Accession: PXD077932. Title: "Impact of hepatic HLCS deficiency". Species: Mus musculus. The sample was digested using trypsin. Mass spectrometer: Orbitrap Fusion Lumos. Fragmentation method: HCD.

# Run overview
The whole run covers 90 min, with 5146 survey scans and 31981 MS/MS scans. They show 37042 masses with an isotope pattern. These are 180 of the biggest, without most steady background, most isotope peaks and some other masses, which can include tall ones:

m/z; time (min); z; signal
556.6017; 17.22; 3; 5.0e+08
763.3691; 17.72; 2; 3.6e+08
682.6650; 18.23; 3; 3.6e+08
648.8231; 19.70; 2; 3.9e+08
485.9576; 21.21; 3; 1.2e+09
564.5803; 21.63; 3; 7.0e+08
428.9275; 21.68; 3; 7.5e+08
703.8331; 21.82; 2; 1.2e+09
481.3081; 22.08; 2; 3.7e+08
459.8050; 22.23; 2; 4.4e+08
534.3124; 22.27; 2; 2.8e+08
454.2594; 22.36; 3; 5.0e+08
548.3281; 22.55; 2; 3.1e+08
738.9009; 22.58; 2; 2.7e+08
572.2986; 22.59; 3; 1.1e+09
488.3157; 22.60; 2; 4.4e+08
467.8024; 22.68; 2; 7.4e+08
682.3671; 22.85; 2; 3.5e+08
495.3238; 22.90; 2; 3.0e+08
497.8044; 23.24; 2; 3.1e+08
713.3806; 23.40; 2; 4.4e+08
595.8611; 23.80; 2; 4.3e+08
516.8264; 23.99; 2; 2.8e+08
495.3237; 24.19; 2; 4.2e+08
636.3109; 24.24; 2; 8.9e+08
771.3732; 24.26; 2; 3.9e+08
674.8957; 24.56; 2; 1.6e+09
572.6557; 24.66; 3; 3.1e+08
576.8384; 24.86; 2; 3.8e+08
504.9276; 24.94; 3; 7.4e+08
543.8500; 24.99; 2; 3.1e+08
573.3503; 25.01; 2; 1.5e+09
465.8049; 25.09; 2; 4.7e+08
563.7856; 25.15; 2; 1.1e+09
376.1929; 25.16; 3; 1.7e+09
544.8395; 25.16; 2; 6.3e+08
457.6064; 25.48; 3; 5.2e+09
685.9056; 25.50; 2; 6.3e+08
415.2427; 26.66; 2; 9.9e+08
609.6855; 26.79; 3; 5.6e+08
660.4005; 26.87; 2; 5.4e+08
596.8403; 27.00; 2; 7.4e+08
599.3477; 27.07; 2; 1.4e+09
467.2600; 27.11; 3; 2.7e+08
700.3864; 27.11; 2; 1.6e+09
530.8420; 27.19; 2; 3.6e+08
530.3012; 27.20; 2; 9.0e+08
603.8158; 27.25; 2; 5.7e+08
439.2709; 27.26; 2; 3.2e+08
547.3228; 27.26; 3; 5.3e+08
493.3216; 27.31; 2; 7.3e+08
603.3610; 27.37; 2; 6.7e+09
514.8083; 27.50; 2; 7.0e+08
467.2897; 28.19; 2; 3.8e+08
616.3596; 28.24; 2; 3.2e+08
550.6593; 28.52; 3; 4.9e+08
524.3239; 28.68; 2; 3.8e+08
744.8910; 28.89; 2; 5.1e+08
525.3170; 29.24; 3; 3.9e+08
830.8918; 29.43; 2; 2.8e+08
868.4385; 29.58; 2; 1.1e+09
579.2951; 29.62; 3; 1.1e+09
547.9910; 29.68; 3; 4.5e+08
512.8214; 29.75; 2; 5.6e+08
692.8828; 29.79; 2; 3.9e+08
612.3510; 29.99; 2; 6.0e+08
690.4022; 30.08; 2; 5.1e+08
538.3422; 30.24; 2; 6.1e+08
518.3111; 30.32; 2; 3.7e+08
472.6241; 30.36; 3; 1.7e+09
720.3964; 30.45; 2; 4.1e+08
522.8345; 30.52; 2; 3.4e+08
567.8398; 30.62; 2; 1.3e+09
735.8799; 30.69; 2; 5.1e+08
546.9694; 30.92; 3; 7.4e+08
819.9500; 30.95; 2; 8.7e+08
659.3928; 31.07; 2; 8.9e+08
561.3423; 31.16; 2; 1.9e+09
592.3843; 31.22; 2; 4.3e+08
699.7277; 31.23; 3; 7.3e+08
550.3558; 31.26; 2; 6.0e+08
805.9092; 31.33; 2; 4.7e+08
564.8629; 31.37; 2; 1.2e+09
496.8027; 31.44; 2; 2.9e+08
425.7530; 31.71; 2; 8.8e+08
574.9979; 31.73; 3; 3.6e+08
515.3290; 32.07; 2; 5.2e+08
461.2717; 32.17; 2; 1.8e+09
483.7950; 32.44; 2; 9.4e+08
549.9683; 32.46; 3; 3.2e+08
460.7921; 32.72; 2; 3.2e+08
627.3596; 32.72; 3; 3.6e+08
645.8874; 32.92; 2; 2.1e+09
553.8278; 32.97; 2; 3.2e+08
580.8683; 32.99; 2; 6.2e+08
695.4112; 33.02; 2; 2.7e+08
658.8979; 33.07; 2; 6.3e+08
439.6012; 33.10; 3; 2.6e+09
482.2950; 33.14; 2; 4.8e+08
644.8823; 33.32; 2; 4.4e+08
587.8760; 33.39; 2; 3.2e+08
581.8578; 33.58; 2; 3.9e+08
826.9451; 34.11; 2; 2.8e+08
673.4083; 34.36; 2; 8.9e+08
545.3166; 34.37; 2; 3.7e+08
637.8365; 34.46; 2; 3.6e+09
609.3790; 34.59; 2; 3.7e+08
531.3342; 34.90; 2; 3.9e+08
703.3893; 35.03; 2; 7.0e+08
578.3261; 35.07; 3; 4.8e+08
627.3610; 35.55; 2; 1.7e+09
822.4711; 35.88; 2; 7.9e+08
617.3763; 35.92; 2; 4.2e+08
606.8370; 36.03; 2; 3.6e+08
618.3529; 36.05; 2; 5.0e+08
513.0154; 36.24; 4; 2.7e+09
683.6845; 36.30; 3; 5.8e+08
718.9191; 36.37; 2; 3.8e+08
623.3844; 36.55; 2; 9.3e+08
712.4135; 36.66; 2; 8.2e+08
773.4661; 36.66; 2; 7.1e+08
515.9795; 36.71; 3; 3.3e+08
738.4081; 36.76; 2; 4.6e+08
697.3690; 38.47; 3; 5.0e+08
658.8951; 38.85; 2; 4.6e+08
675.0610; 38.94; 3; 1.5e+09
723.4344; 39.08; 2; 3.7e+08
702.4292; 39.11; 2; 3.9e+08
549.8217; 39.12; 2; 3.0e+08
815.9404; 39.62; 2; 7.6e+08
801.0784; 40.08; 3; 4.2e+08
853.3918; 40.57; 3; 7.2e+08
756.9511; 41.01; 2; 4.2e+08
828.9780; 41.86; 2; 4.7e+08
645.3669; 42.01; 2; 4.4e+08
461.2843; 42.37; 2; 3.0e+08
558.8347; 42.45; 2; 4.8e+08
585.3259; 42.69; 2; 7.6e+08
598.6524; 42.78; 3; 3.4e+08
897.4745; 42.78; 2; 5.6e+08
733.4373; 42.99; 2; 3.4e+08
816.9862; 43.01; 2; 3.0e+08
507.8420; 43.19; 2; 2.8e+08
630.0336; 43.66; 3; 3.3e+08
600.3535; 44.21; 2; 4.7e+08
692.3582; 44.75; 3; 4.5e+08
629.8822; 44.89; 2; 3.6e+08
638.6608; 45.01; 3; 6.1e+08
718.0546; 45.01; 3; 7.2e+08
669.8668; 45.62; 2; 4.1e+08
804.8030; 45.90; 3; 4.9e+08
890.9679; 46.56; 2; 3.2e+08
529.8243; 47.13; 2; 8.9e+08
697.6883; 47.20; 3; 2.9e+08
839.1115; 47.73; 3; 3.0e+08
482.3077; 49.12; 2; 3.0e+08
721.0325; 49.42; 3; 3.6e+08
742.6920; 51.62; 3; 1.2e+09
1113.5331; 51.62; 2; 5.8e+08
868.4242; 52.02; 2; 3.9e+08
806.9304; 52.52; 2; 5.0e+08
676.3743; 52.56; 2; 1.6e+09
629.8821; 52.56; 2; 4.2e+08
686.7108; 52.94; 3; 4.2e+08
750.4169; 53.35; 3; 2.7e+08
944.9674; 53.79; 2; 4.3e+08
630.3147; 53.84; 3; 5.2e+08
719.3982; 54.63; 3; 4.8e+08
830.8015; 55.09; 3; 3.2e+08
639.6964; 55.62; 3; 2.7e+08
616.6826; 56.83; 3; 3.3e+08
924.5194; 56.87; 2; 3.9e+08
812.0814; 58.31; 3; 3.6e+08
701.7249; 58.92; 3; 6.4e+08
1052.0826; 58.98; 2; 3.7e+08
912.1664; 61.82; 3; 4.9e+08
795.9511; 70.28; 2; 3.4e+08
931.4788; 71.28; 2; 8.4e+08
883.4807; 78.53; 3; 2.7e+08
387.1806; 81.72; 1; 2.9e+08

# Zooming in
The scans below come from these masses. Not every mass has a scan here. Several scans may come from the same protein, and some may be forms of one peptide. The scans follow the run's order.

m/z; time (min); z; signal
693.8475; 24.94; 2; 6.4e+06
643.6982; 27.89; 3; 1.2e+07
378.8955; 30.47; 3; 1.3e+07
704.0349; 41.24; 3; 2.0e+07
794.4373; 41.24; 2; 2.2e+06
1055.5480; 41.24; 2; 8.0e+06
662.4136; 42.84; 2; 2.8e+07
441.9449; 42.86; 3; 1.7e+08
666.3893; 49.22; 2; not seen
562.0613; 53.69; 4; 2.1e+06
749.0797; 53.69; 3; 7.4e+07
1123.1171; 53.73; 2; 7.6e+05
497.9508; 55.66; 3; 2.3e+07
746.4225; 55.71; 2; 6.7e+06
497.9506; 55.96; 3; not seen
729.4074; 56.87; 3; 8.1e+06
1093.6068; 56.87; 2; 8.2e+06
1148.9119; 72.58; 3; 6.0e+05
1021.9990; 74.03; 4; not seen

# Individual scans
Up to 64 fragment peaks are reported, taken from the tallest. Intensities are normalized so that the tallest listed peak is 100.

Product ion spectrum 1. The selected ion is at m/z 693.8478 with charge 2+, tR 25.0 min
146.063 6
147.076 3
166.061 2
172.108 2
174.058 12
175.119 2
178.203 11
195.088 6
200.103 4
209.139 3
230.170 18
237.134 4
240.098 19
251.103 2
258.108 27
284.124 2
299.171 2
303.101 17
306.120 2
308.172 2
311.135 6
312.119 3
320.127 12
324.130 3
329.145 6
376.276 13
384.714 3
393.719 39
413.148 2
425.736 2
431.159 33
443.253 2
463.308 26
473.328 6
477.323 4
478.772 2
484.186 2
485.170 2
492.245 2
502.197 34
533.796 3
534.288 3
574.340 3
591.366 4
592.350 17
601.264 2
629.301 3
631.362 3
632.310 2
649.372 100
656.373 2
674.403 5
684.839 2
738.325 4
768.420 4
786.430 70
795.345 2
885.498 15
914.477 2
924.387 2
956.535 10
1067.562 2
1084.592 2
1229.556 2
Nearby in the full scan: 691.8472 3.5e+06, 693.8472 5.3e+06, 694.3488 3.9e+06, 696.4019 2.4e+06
Assignments:
mz,ion
376.276,y1 +K[+229.1629]
463.308,y2 +S
592.350,y3 +E
649.372,y4 +G
786.430,y5 +H
393.719,y5++
885.498,y6 +V
443.253,y6++
956.535,y7 +A
478.772,y7++
1084.592,y8 +Q
174.058,b1 +[+42.0106]-M
303.101,b2 +E
431.159,b3 +Q
502.197,b4 +A
601.264,b5 +V
738.325,b6 +H
795.345,b7 +G
924.387,b8 +E
574.340,y3-H2O
631.362,y4-H2O
768.420,y5-H2O
384.714,y5-H2O++
1067.562,y8-NH3
533.796,y8-H2O++
534.288,y8-NH3++
413.148,b3-H2O
484.186,b4-H2O
485.170,b4-NH3
146.063,a1
684.839,prec-H2O++
172.108,int(QA-CO)
195.088,int(HG)
200.103,int(QA)
209.139,int(VH-CO)
237.134,int(VH)
240.098,int(EQ-H2O)
258.108,int(EQ)
299.171,int(QAV)
306.120,int(HGE-H2O)
308.172,int(AVH)
311.135,int(EQA-H2O)
324.130,int(HGE)
329.145,int(EQA)
230.170,intact tag
Peptide call: [+42.0106]-MEQAVHGESK[+229.1629]
Match probability: 0.99
From: Sterol-4-alpha-carboxylate 3-dehydrogenase, decarboxylating (Nsdhl, Q9R1J0)

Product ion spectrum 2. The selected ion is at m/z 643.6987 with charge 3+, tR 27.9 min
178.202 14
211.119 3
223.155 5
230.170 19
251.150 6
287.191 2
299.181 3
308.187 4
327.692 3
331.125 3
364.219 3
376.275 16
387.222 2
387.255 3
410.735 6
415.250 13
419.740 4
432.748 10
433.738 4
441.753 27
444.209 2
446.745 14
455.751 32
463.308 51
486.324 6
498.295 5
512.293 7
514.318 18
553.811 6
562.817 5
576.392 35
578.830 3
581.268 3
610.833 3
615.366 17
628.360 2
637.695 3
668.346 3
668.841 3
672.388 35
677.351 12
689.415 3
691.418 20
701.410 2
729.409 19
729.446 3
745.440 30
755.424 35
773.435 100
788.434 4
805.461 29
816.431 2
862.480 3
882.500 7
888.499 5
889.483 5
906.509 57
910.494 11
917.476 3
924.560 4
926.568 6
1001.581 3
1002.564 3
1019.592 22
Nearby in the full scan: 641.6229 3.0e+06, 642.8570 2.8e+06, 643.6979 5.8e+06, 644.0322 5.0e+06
Assignments:
mz,ion
376.275,y1 +K[+229.1629]
463.308,y2 +S
576.392,y3 +I
691.418,y4 +D
805.461,y5 +N
906.509,y6 +T
1019.592,y7 +L
578.830,y8++ +H
287.191,b1 +[+229.1629]-G
415.250,b2 +Q
514.318,b3 +V
615.366,b4 +T
672.388,b5 +G
773.435,b6 +T
910.494,b7 +H
455.751,b7++
512.293,b8++ +L
562.817,b9++ +T
677.351,b11++ +ND
223.155,y2-H2O++
788.434,y5-NH3
888.499,y6-H2O
889.483,y6-NH3
1001.581,y7-H2O
1002.564,y7-NH3
755.424,b6-H2O
446.745,b7-H2O++
553.811,b9-H2O++
610.833,b10-H2O++
668.346,b11-H2O++
668.841,b11-NH3++
387.255,a2
486.324,a3
745.440,a6
882.500,a7
637.695,prec-H2O+++
251.150,int(HL)
331.125,int(TND)
444.209,int(LTND)
230.170,intact tag
Peptide call: [+229.1629]-GQVTGTHLTNDISK[+229.1629]
Match probability: 0.99
From: Sterol-4-alpha-carboxylate 3-dehydrogenase, decarboxylating (Nsdhl, Q9R1J0)

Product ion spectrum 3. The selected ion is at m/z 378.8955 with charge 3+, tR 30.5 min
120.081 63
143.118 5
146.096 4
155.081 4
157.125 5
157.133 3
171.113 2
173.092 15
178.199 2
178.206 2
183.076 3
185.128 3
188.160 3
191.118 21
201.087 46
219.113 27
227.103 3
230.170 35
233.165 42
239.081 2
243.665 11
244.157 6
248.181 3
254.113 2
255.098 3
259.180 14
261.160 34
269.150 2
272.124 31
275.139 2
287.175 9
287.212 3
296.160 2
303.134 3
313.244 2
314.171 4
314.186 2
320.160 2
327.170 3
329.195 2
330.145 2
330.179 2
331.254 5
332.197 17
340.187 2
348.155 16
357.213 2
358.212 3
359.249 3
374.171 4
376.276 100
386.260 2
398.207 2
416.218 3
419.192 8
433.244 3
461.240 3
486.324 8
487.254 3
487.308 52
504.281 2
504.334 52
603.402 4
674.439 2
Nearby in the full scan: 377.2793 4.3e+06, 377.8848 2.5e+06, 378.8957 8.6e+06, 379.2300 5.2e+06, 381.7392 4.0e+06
Assignments:
mz,ion
376.276,y1 +K[+229.1629]
504.334,y2 +Q
603.402,y3 +V
674.439,y4 +A
261.160,b2 +LF
332.197,b3 +A
461.240,b4 +E
359.249,y1-NH3
486.324,y2-H2O
487.308,y2-NH3
244.157,y2-NH3++
314.186,b3-H2O
233.165,a2
433.244,a4
143.118,int(AV-CO)
171.113,int(AV)
173.092,int(AE-CO)
183.076,int(AE-H2O)
191.118,int(FA-CO)
201.087,int(AE)
219.113,int(FA)
254.113,int(AEA-H2O)
272.124,int(AEA)
330.145,int(FAE-H2O)
348.155,int(FAE)
419.192,int(FAEA)
120.081,F immonium
230.170,intact tag
Peptide call: LFAEAVQK[+229.1629]
Match probability: 0.99
From: Carbamoyl-phosphate synthase [ammonia], mitochondrial (Cps1, Q8C196)

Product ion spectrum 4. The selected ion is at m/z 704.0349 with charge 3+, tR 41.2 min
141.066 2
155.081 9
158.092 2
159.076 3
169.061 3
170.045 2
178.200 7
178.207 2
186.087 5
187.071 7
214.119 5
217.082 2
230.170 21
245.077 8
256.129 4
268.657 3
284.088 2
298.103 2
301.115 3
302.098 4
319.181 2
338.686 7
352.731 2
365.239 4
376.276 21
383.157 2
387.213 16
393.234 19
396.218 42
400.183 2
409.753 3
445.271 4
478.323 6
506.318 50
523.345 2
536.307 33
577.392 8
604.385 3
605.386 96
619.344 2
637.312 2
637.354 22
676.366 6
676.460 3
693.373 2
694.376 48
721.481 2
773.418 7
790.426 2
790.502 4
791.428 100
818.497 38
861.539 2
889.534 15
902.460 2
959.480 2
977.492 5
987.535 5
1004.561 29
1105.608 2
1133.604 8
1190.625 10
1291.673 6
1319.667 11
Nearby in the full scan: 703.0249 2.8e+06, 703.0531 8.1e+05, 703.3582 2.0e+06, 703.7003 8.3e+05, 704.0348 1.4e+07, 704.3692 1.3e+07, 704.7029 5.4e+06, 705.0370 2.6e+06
Assignments:
mz,ion
376.276,y1 +K[+229.1629]
536.307,y2 +C[+57.0215]
268.657,y2++
637.354,y3 +T
319.181,y3++
694.376,y4 +G
791.428,y5 +P
396.218,y5++
977.492,y7 +GE
393.234,b1 +[+229.1629]-Y
506.318,b2 +L
605.386,b3 +V
818.497,b5 +VN
889.534,b6 +A
1004.561,b7 +D
1133.604,b8 +E
1190.625,b9 +G
1319.667,b10 +E
619.344,y3-H2O
676.366,y4-H2O
338.686,y4-H2O++
773.418,y5-H2O
387.213,y5-H2O++
902.460,y6-H2O
959.480,y7-H2O
987.535,b7-NH3
365.239,a1
478.323,a2
577.392,a3
790.502,a5
861.539,a6
1105.608,a8
1291.673,a10
141.066,int(GT-H2O)
155.081,int(PG)
158.092,int(NA-CO)
159.076,int(GT)
186.087,int(NA)
187.071,int(AD)
214.119,int(VN)
217.082,int(DE-CO)
245.077,int(DE)
256.129,int(PGT)
284.088,int(DEG-H2O)
301.115,int(NAD)
302.098,int(DEG)
400.183,int(VNAD)
230.170,intact tag
Peptide call: [+229.1629]-YLVVNADEGEPGTC[+57.0215]K[+229.1629]
Match probability: 0.99
From: NADH dehydrogenase [ubiquinone] flavoprotein 1, mitochondrial (Ndufv1, Q91YT0)

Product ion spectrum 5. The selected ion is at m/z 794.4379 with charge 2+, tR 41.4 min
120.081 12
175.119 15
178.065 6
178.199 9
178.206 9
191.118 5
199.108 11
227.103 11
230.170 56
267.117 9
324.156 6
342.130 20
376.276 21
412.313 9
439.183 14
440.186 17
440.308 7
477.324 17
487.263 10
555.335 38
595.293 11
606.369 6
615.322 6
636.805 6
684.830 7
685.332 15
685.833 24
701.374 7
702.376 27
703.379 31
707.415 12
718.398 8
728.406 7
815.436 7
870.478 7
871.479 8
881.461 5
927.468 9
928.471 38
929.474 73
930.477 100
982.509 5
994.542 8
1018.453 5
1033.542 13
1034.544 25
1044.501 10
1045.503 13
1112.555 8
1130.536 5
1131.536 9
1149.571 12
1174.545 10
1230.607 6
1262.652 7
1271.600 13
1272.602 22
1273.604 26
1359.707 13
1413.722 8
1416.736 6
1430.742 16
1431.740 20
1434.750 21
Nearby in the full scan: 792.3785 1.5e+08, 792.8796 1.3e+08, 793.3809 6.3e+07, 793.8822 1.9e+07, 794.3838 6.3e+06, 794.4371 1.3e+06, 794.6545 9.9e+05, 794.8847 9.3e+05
Assignments:
mz,ion
376.276,y1 +K[+229.1629]
477.324,y2 +T
606.369,y3 +E
707.415,y4 +T
870.478,y5 +Y
1033.542,y6 +Y
440.308,b2 +[+229.1629]-PI
555.335,b3 +D
718.398,b4 +Y
881.461,b5 +Y
982.509,b6 +T
1131.536,y7-NH3
412.313,a2
230.170,intact tag
Peptide call: [+229.1629]-PIDYYTETK[+229.1629]
Match probability: 0.99
From: Sterol-4-alpha-carboxylate 3-dehydrogenase, decarboxylating (Nsdhl, Q9R1J0)

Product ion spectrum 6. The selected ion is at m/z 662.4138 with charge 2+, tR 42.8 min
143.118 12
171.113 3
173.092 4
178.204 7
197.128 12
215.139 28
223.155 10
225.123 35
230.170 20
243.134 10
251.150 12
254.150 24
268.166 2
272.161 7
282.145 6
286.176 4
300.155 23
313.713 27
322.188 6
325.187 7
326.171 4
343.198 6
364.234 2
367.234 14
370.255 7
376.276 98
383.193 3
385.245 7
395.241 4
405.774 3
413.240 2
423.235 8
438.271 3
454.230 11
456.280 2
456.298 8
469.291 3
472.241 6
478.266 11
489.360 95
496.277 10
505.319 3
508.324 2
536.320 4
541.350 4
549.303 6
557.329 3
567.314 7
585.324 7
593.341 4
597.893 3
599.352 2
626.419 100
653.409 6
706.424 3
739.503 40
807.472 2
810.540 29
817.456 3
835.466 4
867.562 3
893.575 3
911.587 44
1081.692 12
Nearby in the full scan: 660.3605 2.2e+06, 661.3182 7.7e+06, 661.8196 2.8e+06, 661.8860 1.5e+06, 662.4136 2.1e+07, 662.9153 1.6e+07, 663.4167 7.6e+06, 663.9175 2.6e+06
Assignments:
mz,ion
376.276,y1 +K[+229.1629]
489.360,y2 +I
626.419,y3 +H
739.503,y4 +L
810.540,y5 +A
405.774,y5++
911.587,y6 +T
456.298,y6++
1081.692,y8 +GI
541.350,y8++
597.893,y9++ +L
243.134,b2 +EL
300.155,b3 +G
413.240,b4 +I
585.324,b6 +TA
835.466,b8 +LH
893.575,y6-H2O
225.123,b2-H2O
282.145,b3-H2O
496.277,b5-H2O
567.314,b6-H2O
817.456,b8-H2O
215.139,a2
272.161,a3
385.245,a4
557.329,a6
807.472,a8
653.409,prec-H2O++
143.118,int(LG-CO)
171.113,int(LG)
173.092,int(TA)
223.155,int(LH-CO)
251.150,int(LH)
268.166,int(ITA-H2O)
286.176,int(ITA)
322.188,int(ALH)
343.198,int(GITA)
364.234,int(LHI)
423.235,int(TALH)
230.170,intact tag
Peptide call: ELGITALHIK[+229.1629]
Match probability: 0.99
From: Small ribosomal subunit protein uS11 (Rps14, P62264)

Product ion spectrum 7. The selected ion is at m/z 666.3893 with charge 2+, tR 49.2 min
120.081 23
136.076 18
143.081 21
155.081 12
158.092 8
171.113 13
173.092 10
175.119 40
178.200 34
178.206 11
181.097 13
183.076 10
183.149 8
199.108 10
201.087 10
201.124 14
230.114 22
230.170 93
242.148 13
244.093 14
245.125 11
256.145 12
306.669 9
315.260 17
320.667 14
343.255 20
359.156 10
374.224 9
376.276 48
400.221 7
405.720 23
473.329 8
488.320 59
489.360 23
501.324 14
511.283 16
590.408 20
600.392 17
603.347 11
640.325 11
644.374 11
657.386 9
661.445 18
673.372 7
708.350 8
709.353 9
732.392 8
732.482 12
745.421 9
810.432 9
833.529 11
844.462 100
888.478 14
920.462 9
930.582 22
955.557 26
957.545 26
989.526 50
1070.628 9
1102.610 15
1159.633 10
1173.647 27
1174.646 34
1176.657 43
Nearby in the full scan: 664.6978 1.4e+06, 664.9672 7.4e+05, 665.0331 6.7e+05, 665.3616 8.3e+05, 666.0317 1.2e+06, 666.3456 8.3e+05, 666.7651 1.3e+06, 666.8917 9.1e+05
Assignments:
mz,ion
175.119,y1 +R
488.320,y4 +IIS
603.347,y5 +D
732.392,y6 +E
888.478,y8 +GV
989.526,y9 +T
343.255,b1 +[+229.1629]-I
501.324,b3 +TG
600.392,b4 +V
844.462,b6 +ED
957.545,b7 +I
1070.628,b8 +I
158.092,y1-NH3
245.125,y2-NH3
315.260,a1
473.329,a3
657.386,prec-H2O++
230.170,intact tag
Peptide call: [+229.1629]-ITGVEDIISR
Match probability: 0.99
From: Complement component C8 alpha chain (C8a, Q8K182)

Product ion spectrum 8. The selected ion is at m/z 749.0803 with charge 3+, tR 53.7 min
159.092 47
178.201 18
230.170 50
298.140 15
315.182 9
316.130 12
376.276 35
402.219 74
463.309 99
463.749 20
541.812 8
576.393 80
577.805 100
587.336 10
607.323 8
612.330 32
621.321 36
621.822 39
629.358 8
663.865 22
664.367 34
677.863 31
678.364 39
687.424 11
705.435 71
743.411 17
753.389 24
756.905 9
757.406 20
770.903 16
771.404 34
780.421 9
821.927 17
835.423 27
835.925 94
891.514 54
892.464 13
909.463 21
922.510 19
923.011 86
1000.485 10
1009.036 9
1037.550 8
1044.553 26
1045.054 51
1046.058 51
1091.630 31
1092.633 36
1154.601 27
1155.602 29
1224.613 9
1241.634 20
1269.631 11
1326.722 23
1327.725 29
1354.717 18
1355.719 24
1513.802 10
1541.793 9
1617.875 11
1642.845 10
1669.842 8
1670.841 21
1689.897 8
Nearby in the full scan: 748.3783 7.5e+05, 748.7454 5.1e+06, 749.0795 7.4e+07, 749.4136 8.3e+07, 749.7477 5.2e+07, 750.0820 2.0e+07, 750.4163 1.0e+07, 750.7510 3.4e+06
Assignments:
mz,ion
376.276,y1 +K[+229.1629]
463.309,y2 +S
576.393,y3 +I
705.435,y4 +E
891.514,y5 +W
1091.630,y7 +SL
922.510,y14++
402.219,b2 +[+229.1629]-GD
629.358,b4 +AR
315.182,b4++
463.749,b7++ +PAE
1154.601,b9 +ID
577.805,b9++
1241.634,b10 +S
621.321,b10++
1354.717,b11 +L
677.863,b11++
770.903,b12++ +W
1669.842,b13 +E
835.423,b13++
687.424,y4-H2O
612.330,b4-NH3
780.421,b6-NH3
909.463,b7-NH3
1224.613,b10-NH3
1326.722,a11
743.411,prec-NH3+++
298.140,int(PAE)
316.130,int(WE)
159.092,W immonium
230.170,intact tag
621.822,b10++ isotope
678.364,b11++ isotope
1092.633,y7 isotope
1155.602,b9 isotope
1327.725,a11 isotope
1355.719,b11 isotope
Peptide call: [+229.1629]-GDARPAEIDSLWEISK[+229.1629]
Match probability: 0.99
From: NADH dehydrogenase [ubiquinone] flavoprotein 1, mitochondrial (Ndufv1, Q91YT0)

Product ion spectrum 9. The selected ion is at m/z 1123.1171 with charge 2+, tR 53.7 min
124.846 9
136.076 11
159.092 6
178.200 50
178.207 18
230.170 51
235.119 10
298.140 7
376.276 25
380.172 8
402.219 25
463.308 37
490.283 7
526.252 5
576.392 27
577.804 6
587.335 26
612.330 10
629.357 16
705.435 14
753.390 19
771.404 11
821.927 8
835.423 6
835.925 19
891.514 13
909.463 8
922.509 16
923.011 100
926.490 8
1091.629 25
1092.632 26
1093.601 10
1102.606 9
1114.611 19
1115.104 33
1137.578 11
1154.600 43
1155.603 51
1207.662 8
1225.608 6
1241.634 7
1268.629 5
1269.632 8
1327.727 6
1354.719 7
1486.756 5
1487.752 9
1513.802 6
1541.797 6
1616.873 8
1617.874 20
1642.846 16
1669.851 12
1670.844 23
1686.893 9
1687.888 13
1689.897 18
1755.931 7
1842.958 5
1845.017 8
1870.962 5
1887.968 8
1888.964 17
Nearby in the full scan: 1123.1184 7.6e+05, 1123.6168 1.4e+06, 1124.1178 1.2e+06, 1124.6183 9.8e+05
The same neutral mass as scan 8, at another charge and at about the same time. The peaks in common include scan 8's b13++, y1, y2, y3, y4, y5, y7 and y14++.
Assignments:
mz,ion
376.276,y1 +K[+229.1629]
463.308,y2 +S
576.392,y3 +I
705.435,y4 +E
891.514,y5 +W
1091.629,y7 +SL
1616.873,y12
922.509,y14++ +AR
402.219,b2 +[+229.1629]-GD
629.357,b4 +AR
926.490,b7 +PAE
1154.600,b9 +ID
577.804,b9++
1241.634,b10 +S
1354.719,b11 +L
1669.851,b13 +WE
835.423,b13++
612.330,b4-NH3
909.463,b7-NH3
1137.578,b9-NH3
1114.611,prec-NH3++
298.140,int(PAE)
526.252,int(PAEID)
159.092,W immonium
230.170,intact tag
1092.632,y7 isotope
1115.104,prec-NH3++ isotope
1155.603,b9 isotope
1670.844,b13 isotope
Peptide call: [+229.1629]-GDARPAEIDSLWEISK[+229.1629]
Match probability: 0.99
From: NADH dehydrogenase [ubiquinone] flavoprotein 1, mitochondrial (Ndufv1, Q91YT0)

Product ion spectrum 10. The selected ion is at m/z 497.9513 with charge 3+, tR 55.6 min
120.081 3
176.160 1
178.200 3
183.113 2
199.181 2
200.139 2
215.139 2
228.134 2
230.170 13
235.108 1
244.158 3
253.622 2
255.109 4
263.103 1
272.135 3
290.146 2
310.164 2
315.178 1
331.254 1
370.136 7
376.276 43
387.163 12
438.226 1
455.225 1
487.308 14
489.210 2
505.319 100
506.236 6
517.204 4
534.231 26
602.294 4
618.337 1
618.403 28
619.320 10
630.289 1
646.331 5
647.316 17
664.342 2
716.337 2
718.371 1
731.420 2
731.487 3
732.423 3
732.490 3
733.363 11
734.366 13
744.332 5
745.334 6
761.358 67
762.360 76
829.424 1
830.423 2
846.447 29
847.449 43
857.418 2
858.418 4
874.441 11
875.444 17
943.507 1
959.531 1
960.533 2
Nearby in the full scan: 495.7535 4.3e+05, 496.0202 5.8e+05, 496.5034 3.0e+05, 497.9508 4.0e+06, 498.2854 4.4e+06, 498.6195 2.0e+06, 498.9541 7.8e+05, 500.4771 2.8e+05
Assignments:
mz,ion
376.276,y1 +K[+229.1629]
505.319,y2 +E
618.403,y3 +L
731.487,y4 +L
272.135,b2 +DR
387.163,b3 +D
534.231,b4 +F
647.316,b5 +L
761.358,b6 +N
874.441,b7 +L
487.308,y2-H2O
244.158,y2-H2O++
255.109,b2-NH3
370.136,b3-NH3
517.204,b4-NH3
630.289,b5-NH3
744.332,b6-NH3
857.418,b7-NH3
506.236,a4
619.320,a5
733.363,a6
846.447,a7
200.139,int(LN-CO)
228.134,int(LN)
235.108,int(DF-CO)
263.103,int(DF)
120.081,F immonium
230.170,intact tag
Peptide call: DRDFLNLLEK[+229.1629]
Match probability: 0.99
From: Cytochrome P450 2C54 (Cyp2c54, Q6XVG2)

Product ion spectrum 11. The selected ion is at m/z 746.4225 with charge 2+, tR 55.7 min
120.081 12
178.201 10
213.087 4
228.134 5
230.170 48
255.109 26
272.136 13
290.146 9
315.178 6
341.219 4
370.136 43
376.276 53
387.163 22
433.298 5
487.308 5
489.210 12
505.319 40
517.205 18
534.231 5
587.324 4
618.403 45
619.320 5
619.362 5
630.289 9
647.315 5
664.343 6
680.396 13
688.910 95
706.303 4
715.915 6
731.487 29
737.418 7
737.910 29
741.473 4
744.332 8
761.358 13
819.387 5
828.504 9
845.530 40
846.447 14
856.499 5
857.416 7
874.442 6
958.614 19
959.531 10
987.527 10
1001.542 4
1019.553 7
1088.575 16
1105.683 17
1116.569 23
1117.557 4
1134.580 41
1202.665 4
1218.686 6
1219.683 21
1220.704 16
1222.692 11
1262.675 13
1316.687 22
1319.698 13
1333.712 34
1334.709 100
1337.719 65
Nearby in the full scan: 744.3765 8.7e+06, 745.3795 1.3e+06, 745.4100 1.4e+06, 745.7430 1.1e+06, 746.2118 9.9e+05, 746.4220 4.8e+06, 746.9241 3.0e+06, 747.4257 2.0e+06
The same neutral mass as scan 10, at another charge and at about the same time. Shared peaks include scan 10's b4, b5, b6, b7, y1, y2, y3 and y4.
Assignments:
mz,ion
376.276,y1 +K[+229.1629]
505.319,y2 +E
618.403,y3 +L
731.487,y4 +L
845.530,y5 +N
958.614,y6 +L
1105.683,y7 +F
1220.704,y8 +D
688.910,y9++ +R
272.136,b2 +DR
387.163,b3 +D
534.231,b4 +F
647.315,b5 +L
761.358,b6 +N
874.442,b7 +L
987.527,b8 +L
1116.569,b9 +E
487.308,y2-H2O
828.504,y5-NH3
680.396,y9-NH3++
255.109,b2-NH3
370.136,b3-NH3
517.205,b4-NH3
630.289,b5-NH3
744.332,b6-NH3
857.416,b7-NH3
619.320,a5
846.447,a7
959.531,a8
1088.575,a9
737.418,prec-H2O++
737.910,prec-NH3++
228.134,int(LN)
341.219,int(LNL)
120.081,F immonium
230.170,intact tag
Peptide call: DRDFLNLLEK[+229.1629]
Match probability: 0.99
From: Cytochrome P450 2C54 (Cyp2c54, Q6XVG2)

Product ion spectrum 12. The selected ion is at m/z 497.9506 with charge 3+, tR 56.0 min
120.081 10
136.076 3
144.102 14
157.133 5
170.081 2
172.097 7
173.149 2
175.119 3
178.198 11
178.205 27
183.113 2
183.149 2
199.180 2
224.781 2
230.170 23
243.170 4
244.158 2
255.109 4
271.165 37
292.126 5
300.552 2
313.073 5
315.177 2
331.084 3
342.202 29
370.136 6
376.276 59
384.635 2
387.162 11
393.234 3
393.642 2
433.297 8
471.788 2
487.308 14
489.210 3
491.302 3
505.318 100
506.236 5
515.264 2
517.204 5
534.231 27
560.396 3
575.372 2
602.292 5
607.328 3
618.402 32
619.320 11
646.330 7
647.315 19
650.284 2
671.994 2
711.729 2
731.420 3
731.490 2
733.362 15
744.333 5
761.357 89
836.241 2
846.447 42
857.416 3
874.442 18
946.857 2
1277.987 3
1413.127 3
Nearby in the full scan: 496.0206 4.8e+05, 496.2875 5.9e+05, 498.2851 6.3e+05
Same neutral mass as scan 11, at another charge and at about the same time. Shared peaks include that scan's b4, b5, b6, b7, y1, y2, y3 and y4.
Assignments:
mz,ion
376.276,y1 +K[+229.1629]
505.318,y2 +E
618.402,y3 +L
731.490,y4 +L
387.162,b3 +DRD
534.231,b4 +F
647.315,b5 +L
761.357,b6 +N
874.442,b7 +L
487.308,y2-H2O
244.158,y2-H2O++
255.109,b2-NH3
370.136,b3-NH3
517.204,b4-NH3
744.333,b6-NH3
857.416,b7-NH3
506.236,a4
619.320,a5
733.362,a6
846.447,a7
120.081,F immonium
230.170,intact tag
Peptide call: DRDFLNLLEK[+229.1629]
Match probability: 0.99
From: Cytochrome P450 2C54 (Cyp2c54, Q6XVG2)

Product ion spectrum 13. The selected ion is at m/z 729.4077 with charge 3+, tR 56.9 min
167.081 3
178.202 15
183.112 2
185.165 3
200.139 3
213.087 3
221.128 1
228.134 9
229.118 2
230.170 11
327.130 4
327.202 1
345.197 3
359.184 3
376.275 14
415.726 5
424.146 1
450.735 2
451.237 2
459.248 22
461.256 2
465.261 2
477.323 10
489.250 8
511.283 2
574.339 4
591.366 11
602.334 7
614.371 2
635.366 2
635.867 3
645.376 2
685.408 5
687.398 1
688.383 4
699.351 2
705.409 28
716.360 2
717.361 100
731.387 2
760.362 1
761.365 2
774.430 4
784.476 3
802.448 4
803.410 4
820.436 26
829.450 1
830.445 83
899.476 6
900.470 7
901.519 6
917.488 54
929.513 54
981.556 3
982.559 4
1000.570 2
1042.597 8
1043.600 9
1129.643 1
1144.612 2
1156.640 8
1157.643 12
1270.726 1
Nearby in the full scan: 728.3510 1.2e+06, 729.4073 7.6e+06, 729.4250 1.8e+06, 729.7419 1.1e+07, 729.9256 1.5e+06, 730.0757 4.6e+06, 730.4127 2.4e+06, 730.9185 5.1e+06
Assignments:
mz,ion
376.275,y1 +K[+229.1629]
477.323,y2 +T
591.366,y3 +N
705.409,y4 +N
820.436,y5 +N[+0.9840]
917.488,y6 +P
459.248,y6++
1144.612,y8 +NL
345.197,b1 +[+229.1629]-D
489.250,b3 +GS
602.334,b4 +I
717.361,b5 +D
830.445,b6 +L
929.513,b7 +V
1042.597,b8 +I
1156.640,b9 +N
574.339,y3-NH3
687.398,y4-H2O
688.383,y4-NH3
803.410,y5-NH3
899.476,y6-H2O
900.470,y6-NH3
450.735,y6-NH3++
699.351,b5-H2O
461.256,a3
802.448,a6
901.519,a7
200.139,int(IN-CO)
213.087,int(PN[+0.9840])
228.134,int(IN)
229.118,int(ID)
327.130,int(PN[+0.9840]N)
327.202,int(VIN)
230.170,intact tag
1043.600,b8 isotope
Peptide call: [+229.1629]-DGSIDLVINLPN[+0.9840]NNTK[+229.1629]
Match probability: 0.99
From: Carbamoyl-phosphate synthase [ammonia], mitochondrial (Cps1, Q8C196)

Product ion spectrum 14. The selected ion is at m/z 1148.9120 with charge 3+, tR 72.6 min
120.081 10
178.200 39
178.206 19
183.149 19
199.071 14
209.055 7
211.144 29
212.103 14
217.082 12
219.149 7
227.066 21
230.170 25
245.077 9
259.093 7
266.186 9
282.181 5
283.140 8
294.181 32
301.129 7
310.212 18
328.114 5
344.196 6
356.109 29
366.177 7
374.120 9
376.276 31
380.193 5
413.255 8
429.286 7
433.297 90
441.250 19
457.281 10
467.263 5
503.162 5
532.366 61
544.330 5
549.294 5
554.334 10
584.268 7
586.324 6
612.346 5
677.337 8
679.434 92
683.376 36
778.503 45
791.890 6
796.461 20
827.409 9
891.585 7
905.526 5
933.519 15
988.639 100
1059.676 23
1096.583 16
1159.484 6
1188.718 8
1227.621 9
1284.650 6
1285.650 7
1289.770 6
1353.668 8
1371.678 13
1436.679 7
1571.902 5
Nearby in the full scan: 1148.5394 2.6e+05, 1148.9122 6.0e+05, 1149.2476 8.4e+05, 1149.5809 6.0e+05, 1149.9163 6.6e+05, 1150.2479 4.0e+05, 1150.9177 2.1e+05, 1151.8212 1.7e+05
Assignments: no ion series assigned
Peptide call: none found

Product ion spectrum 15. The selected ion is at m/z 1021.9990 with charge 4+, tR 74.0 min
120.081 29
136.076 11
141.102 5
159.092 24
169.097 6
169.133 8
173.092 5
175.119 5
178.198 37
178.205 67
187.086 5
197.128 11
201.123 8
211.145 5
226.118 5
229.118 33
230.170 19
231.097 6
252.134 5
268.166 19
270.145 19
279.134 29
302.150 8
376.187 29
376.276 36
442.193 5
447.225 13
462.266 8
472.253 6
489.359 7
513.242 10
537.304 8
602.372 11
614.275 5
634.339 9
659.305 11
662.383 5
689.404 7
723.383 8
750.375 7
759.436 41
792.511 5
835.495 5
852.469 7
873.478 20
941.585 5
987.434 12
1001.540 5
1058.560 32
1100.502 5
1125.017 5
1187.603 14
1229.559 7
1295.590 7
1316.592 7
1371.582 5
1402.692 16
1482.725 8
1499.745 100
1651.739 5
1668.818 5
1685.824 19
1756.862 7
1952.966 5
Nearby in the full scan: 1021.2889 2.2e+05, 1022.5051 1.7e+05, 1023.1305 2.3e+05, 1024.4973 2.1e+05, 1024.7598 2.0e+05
Assignments:
mz,ion
175.119,y1 +R
462.266,y4 +SSI
662.383,y6 +SL
759.436,y7 +P
873.478,y8 +N
1001.540,y9 +Q
1058.560,y10 +G
1187.603,y11 +E
1402.692,y13 +SQ
1499.745,y14 +P
750.375,y14++
1685.824,y15 +W
1756.862,y16 +A
1952.966,y18 +PV
1668.818,y31++
1482.725,y14-NH3
252.134,int(PAT-H2O)
268.166,int(VPA)
270.145,int(PAT)
442.193,int(PSQE)
537.304,int(PATPVA)
120.081,F immonium
159.092,W immonium
230.170,intact tag
Peptide call: [+229.1629]-FATEATSDWLNANNVPATPVAWPSQEGQNPSLSSIR
Match probability: 0.90
From: Carbamoyl-phosphate synthase [ammonia], mitochondrial (Cps1, Q8C196)

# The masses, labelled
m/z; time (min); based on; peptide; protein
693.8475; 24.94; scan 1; [+42.0106]-MEQAVHGESK[+229.1629]; Nsdhl
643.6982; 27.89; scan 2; [+229.1629]-GQVTGTHLTNDISK[+229.1629]; Nsdhl
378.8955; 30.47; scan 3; LFAEAVQK[+229.1629]; Cps1
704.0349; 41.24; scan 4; [+229.1629]-YLVVNADEGEPGTC[+57.0215]K[+229.1629]; Ndufv1
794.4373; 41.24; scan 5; [+229.1629]-PIDYYTETK[+229.1629]; Nsdhl
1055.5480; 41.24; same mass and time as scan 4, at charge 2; [+229.1629]-YLVVNADEGEPGTC[+57.0215]K[+229.1629]; Ndufv1
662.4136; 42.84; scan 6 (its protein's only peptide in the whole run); ELGITALHIK[+229.1629]; Rps14 (rests on one peptide)
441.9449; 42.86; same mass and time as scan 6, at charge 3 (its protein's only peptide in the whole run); ELGITALHIK[+229.1629]; Rps14 (rests on one peptide)
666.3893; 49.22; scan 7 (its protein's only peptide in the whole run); [+229.1629]-ITGVEDIISR; C8a (rests on one peptide)
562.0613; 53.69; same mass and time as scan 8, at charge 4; [+229.1629]-GDARPAEIDSLWEISK[+229.1629]; Ndufv1
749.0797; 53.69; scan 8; [+229.1629]-GDARPAEIDSLWEISK[+229.1629]; Ndufv1
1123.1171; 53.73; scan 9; [+229.1629]-GDARPAEIDSLWEISK[+229.1629]; Ndufv1
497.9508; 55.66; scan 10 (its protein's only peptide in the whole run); DRDFLNLLEK[+229.1629]; Cyp2c54 (rests on one peptide)
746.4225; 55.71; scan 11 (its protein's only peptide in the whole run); DRDFLNLLEK[+229.1629]; Cyp2c54 (rests on one peptide)
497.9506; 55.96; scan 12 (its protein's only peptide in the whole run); DRDFLNLLEK[+229.1629]; Cyp2c54 (rests on one peptide)
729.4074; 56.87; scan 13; [+229.1629]-DGSIDLVINLPN[+0.9840]NNTK[+229.1629]; Cps1
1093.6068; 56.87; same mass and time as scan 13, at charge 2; [+229.1629]-DGSIDLVINLPN[+0.9840]NNTK[+229.1629]; Cps1
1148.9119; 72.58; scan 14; unknown; -
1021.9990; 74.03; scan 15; [+229.1629]-FATEATSDWLNANNVPATPVAWPSQEGQNPSLSSIR; Cps1

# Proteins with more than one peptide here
- Scans 1, 2 and 5: 3 peptides of Sterol-4-alpha-carboxylate 3-dehydrogenase, decarboxylating (Nsdhl, Q9R1J0). These scans cover residues 1-10, 12-25 and 157-165 of its 362 residues.
- Scans 3, 13 and 15: 3 peptides of Carbamoyl-phosphate synthase [ammonia], mitochondrial (Cps1, Q8C196). These scans cover residues 1389-1424, 1429-1444 and 1472-1479 of its 1500 residues.
- Scans 4, 8 and 9: 2 peptides of NADH dehydrogenase [ubiquinone] flavoprotein 1, mitochondrial (Ndufv1, Q91YT0). These scans cover residues 112-126 and 402-417 of its 464 residues.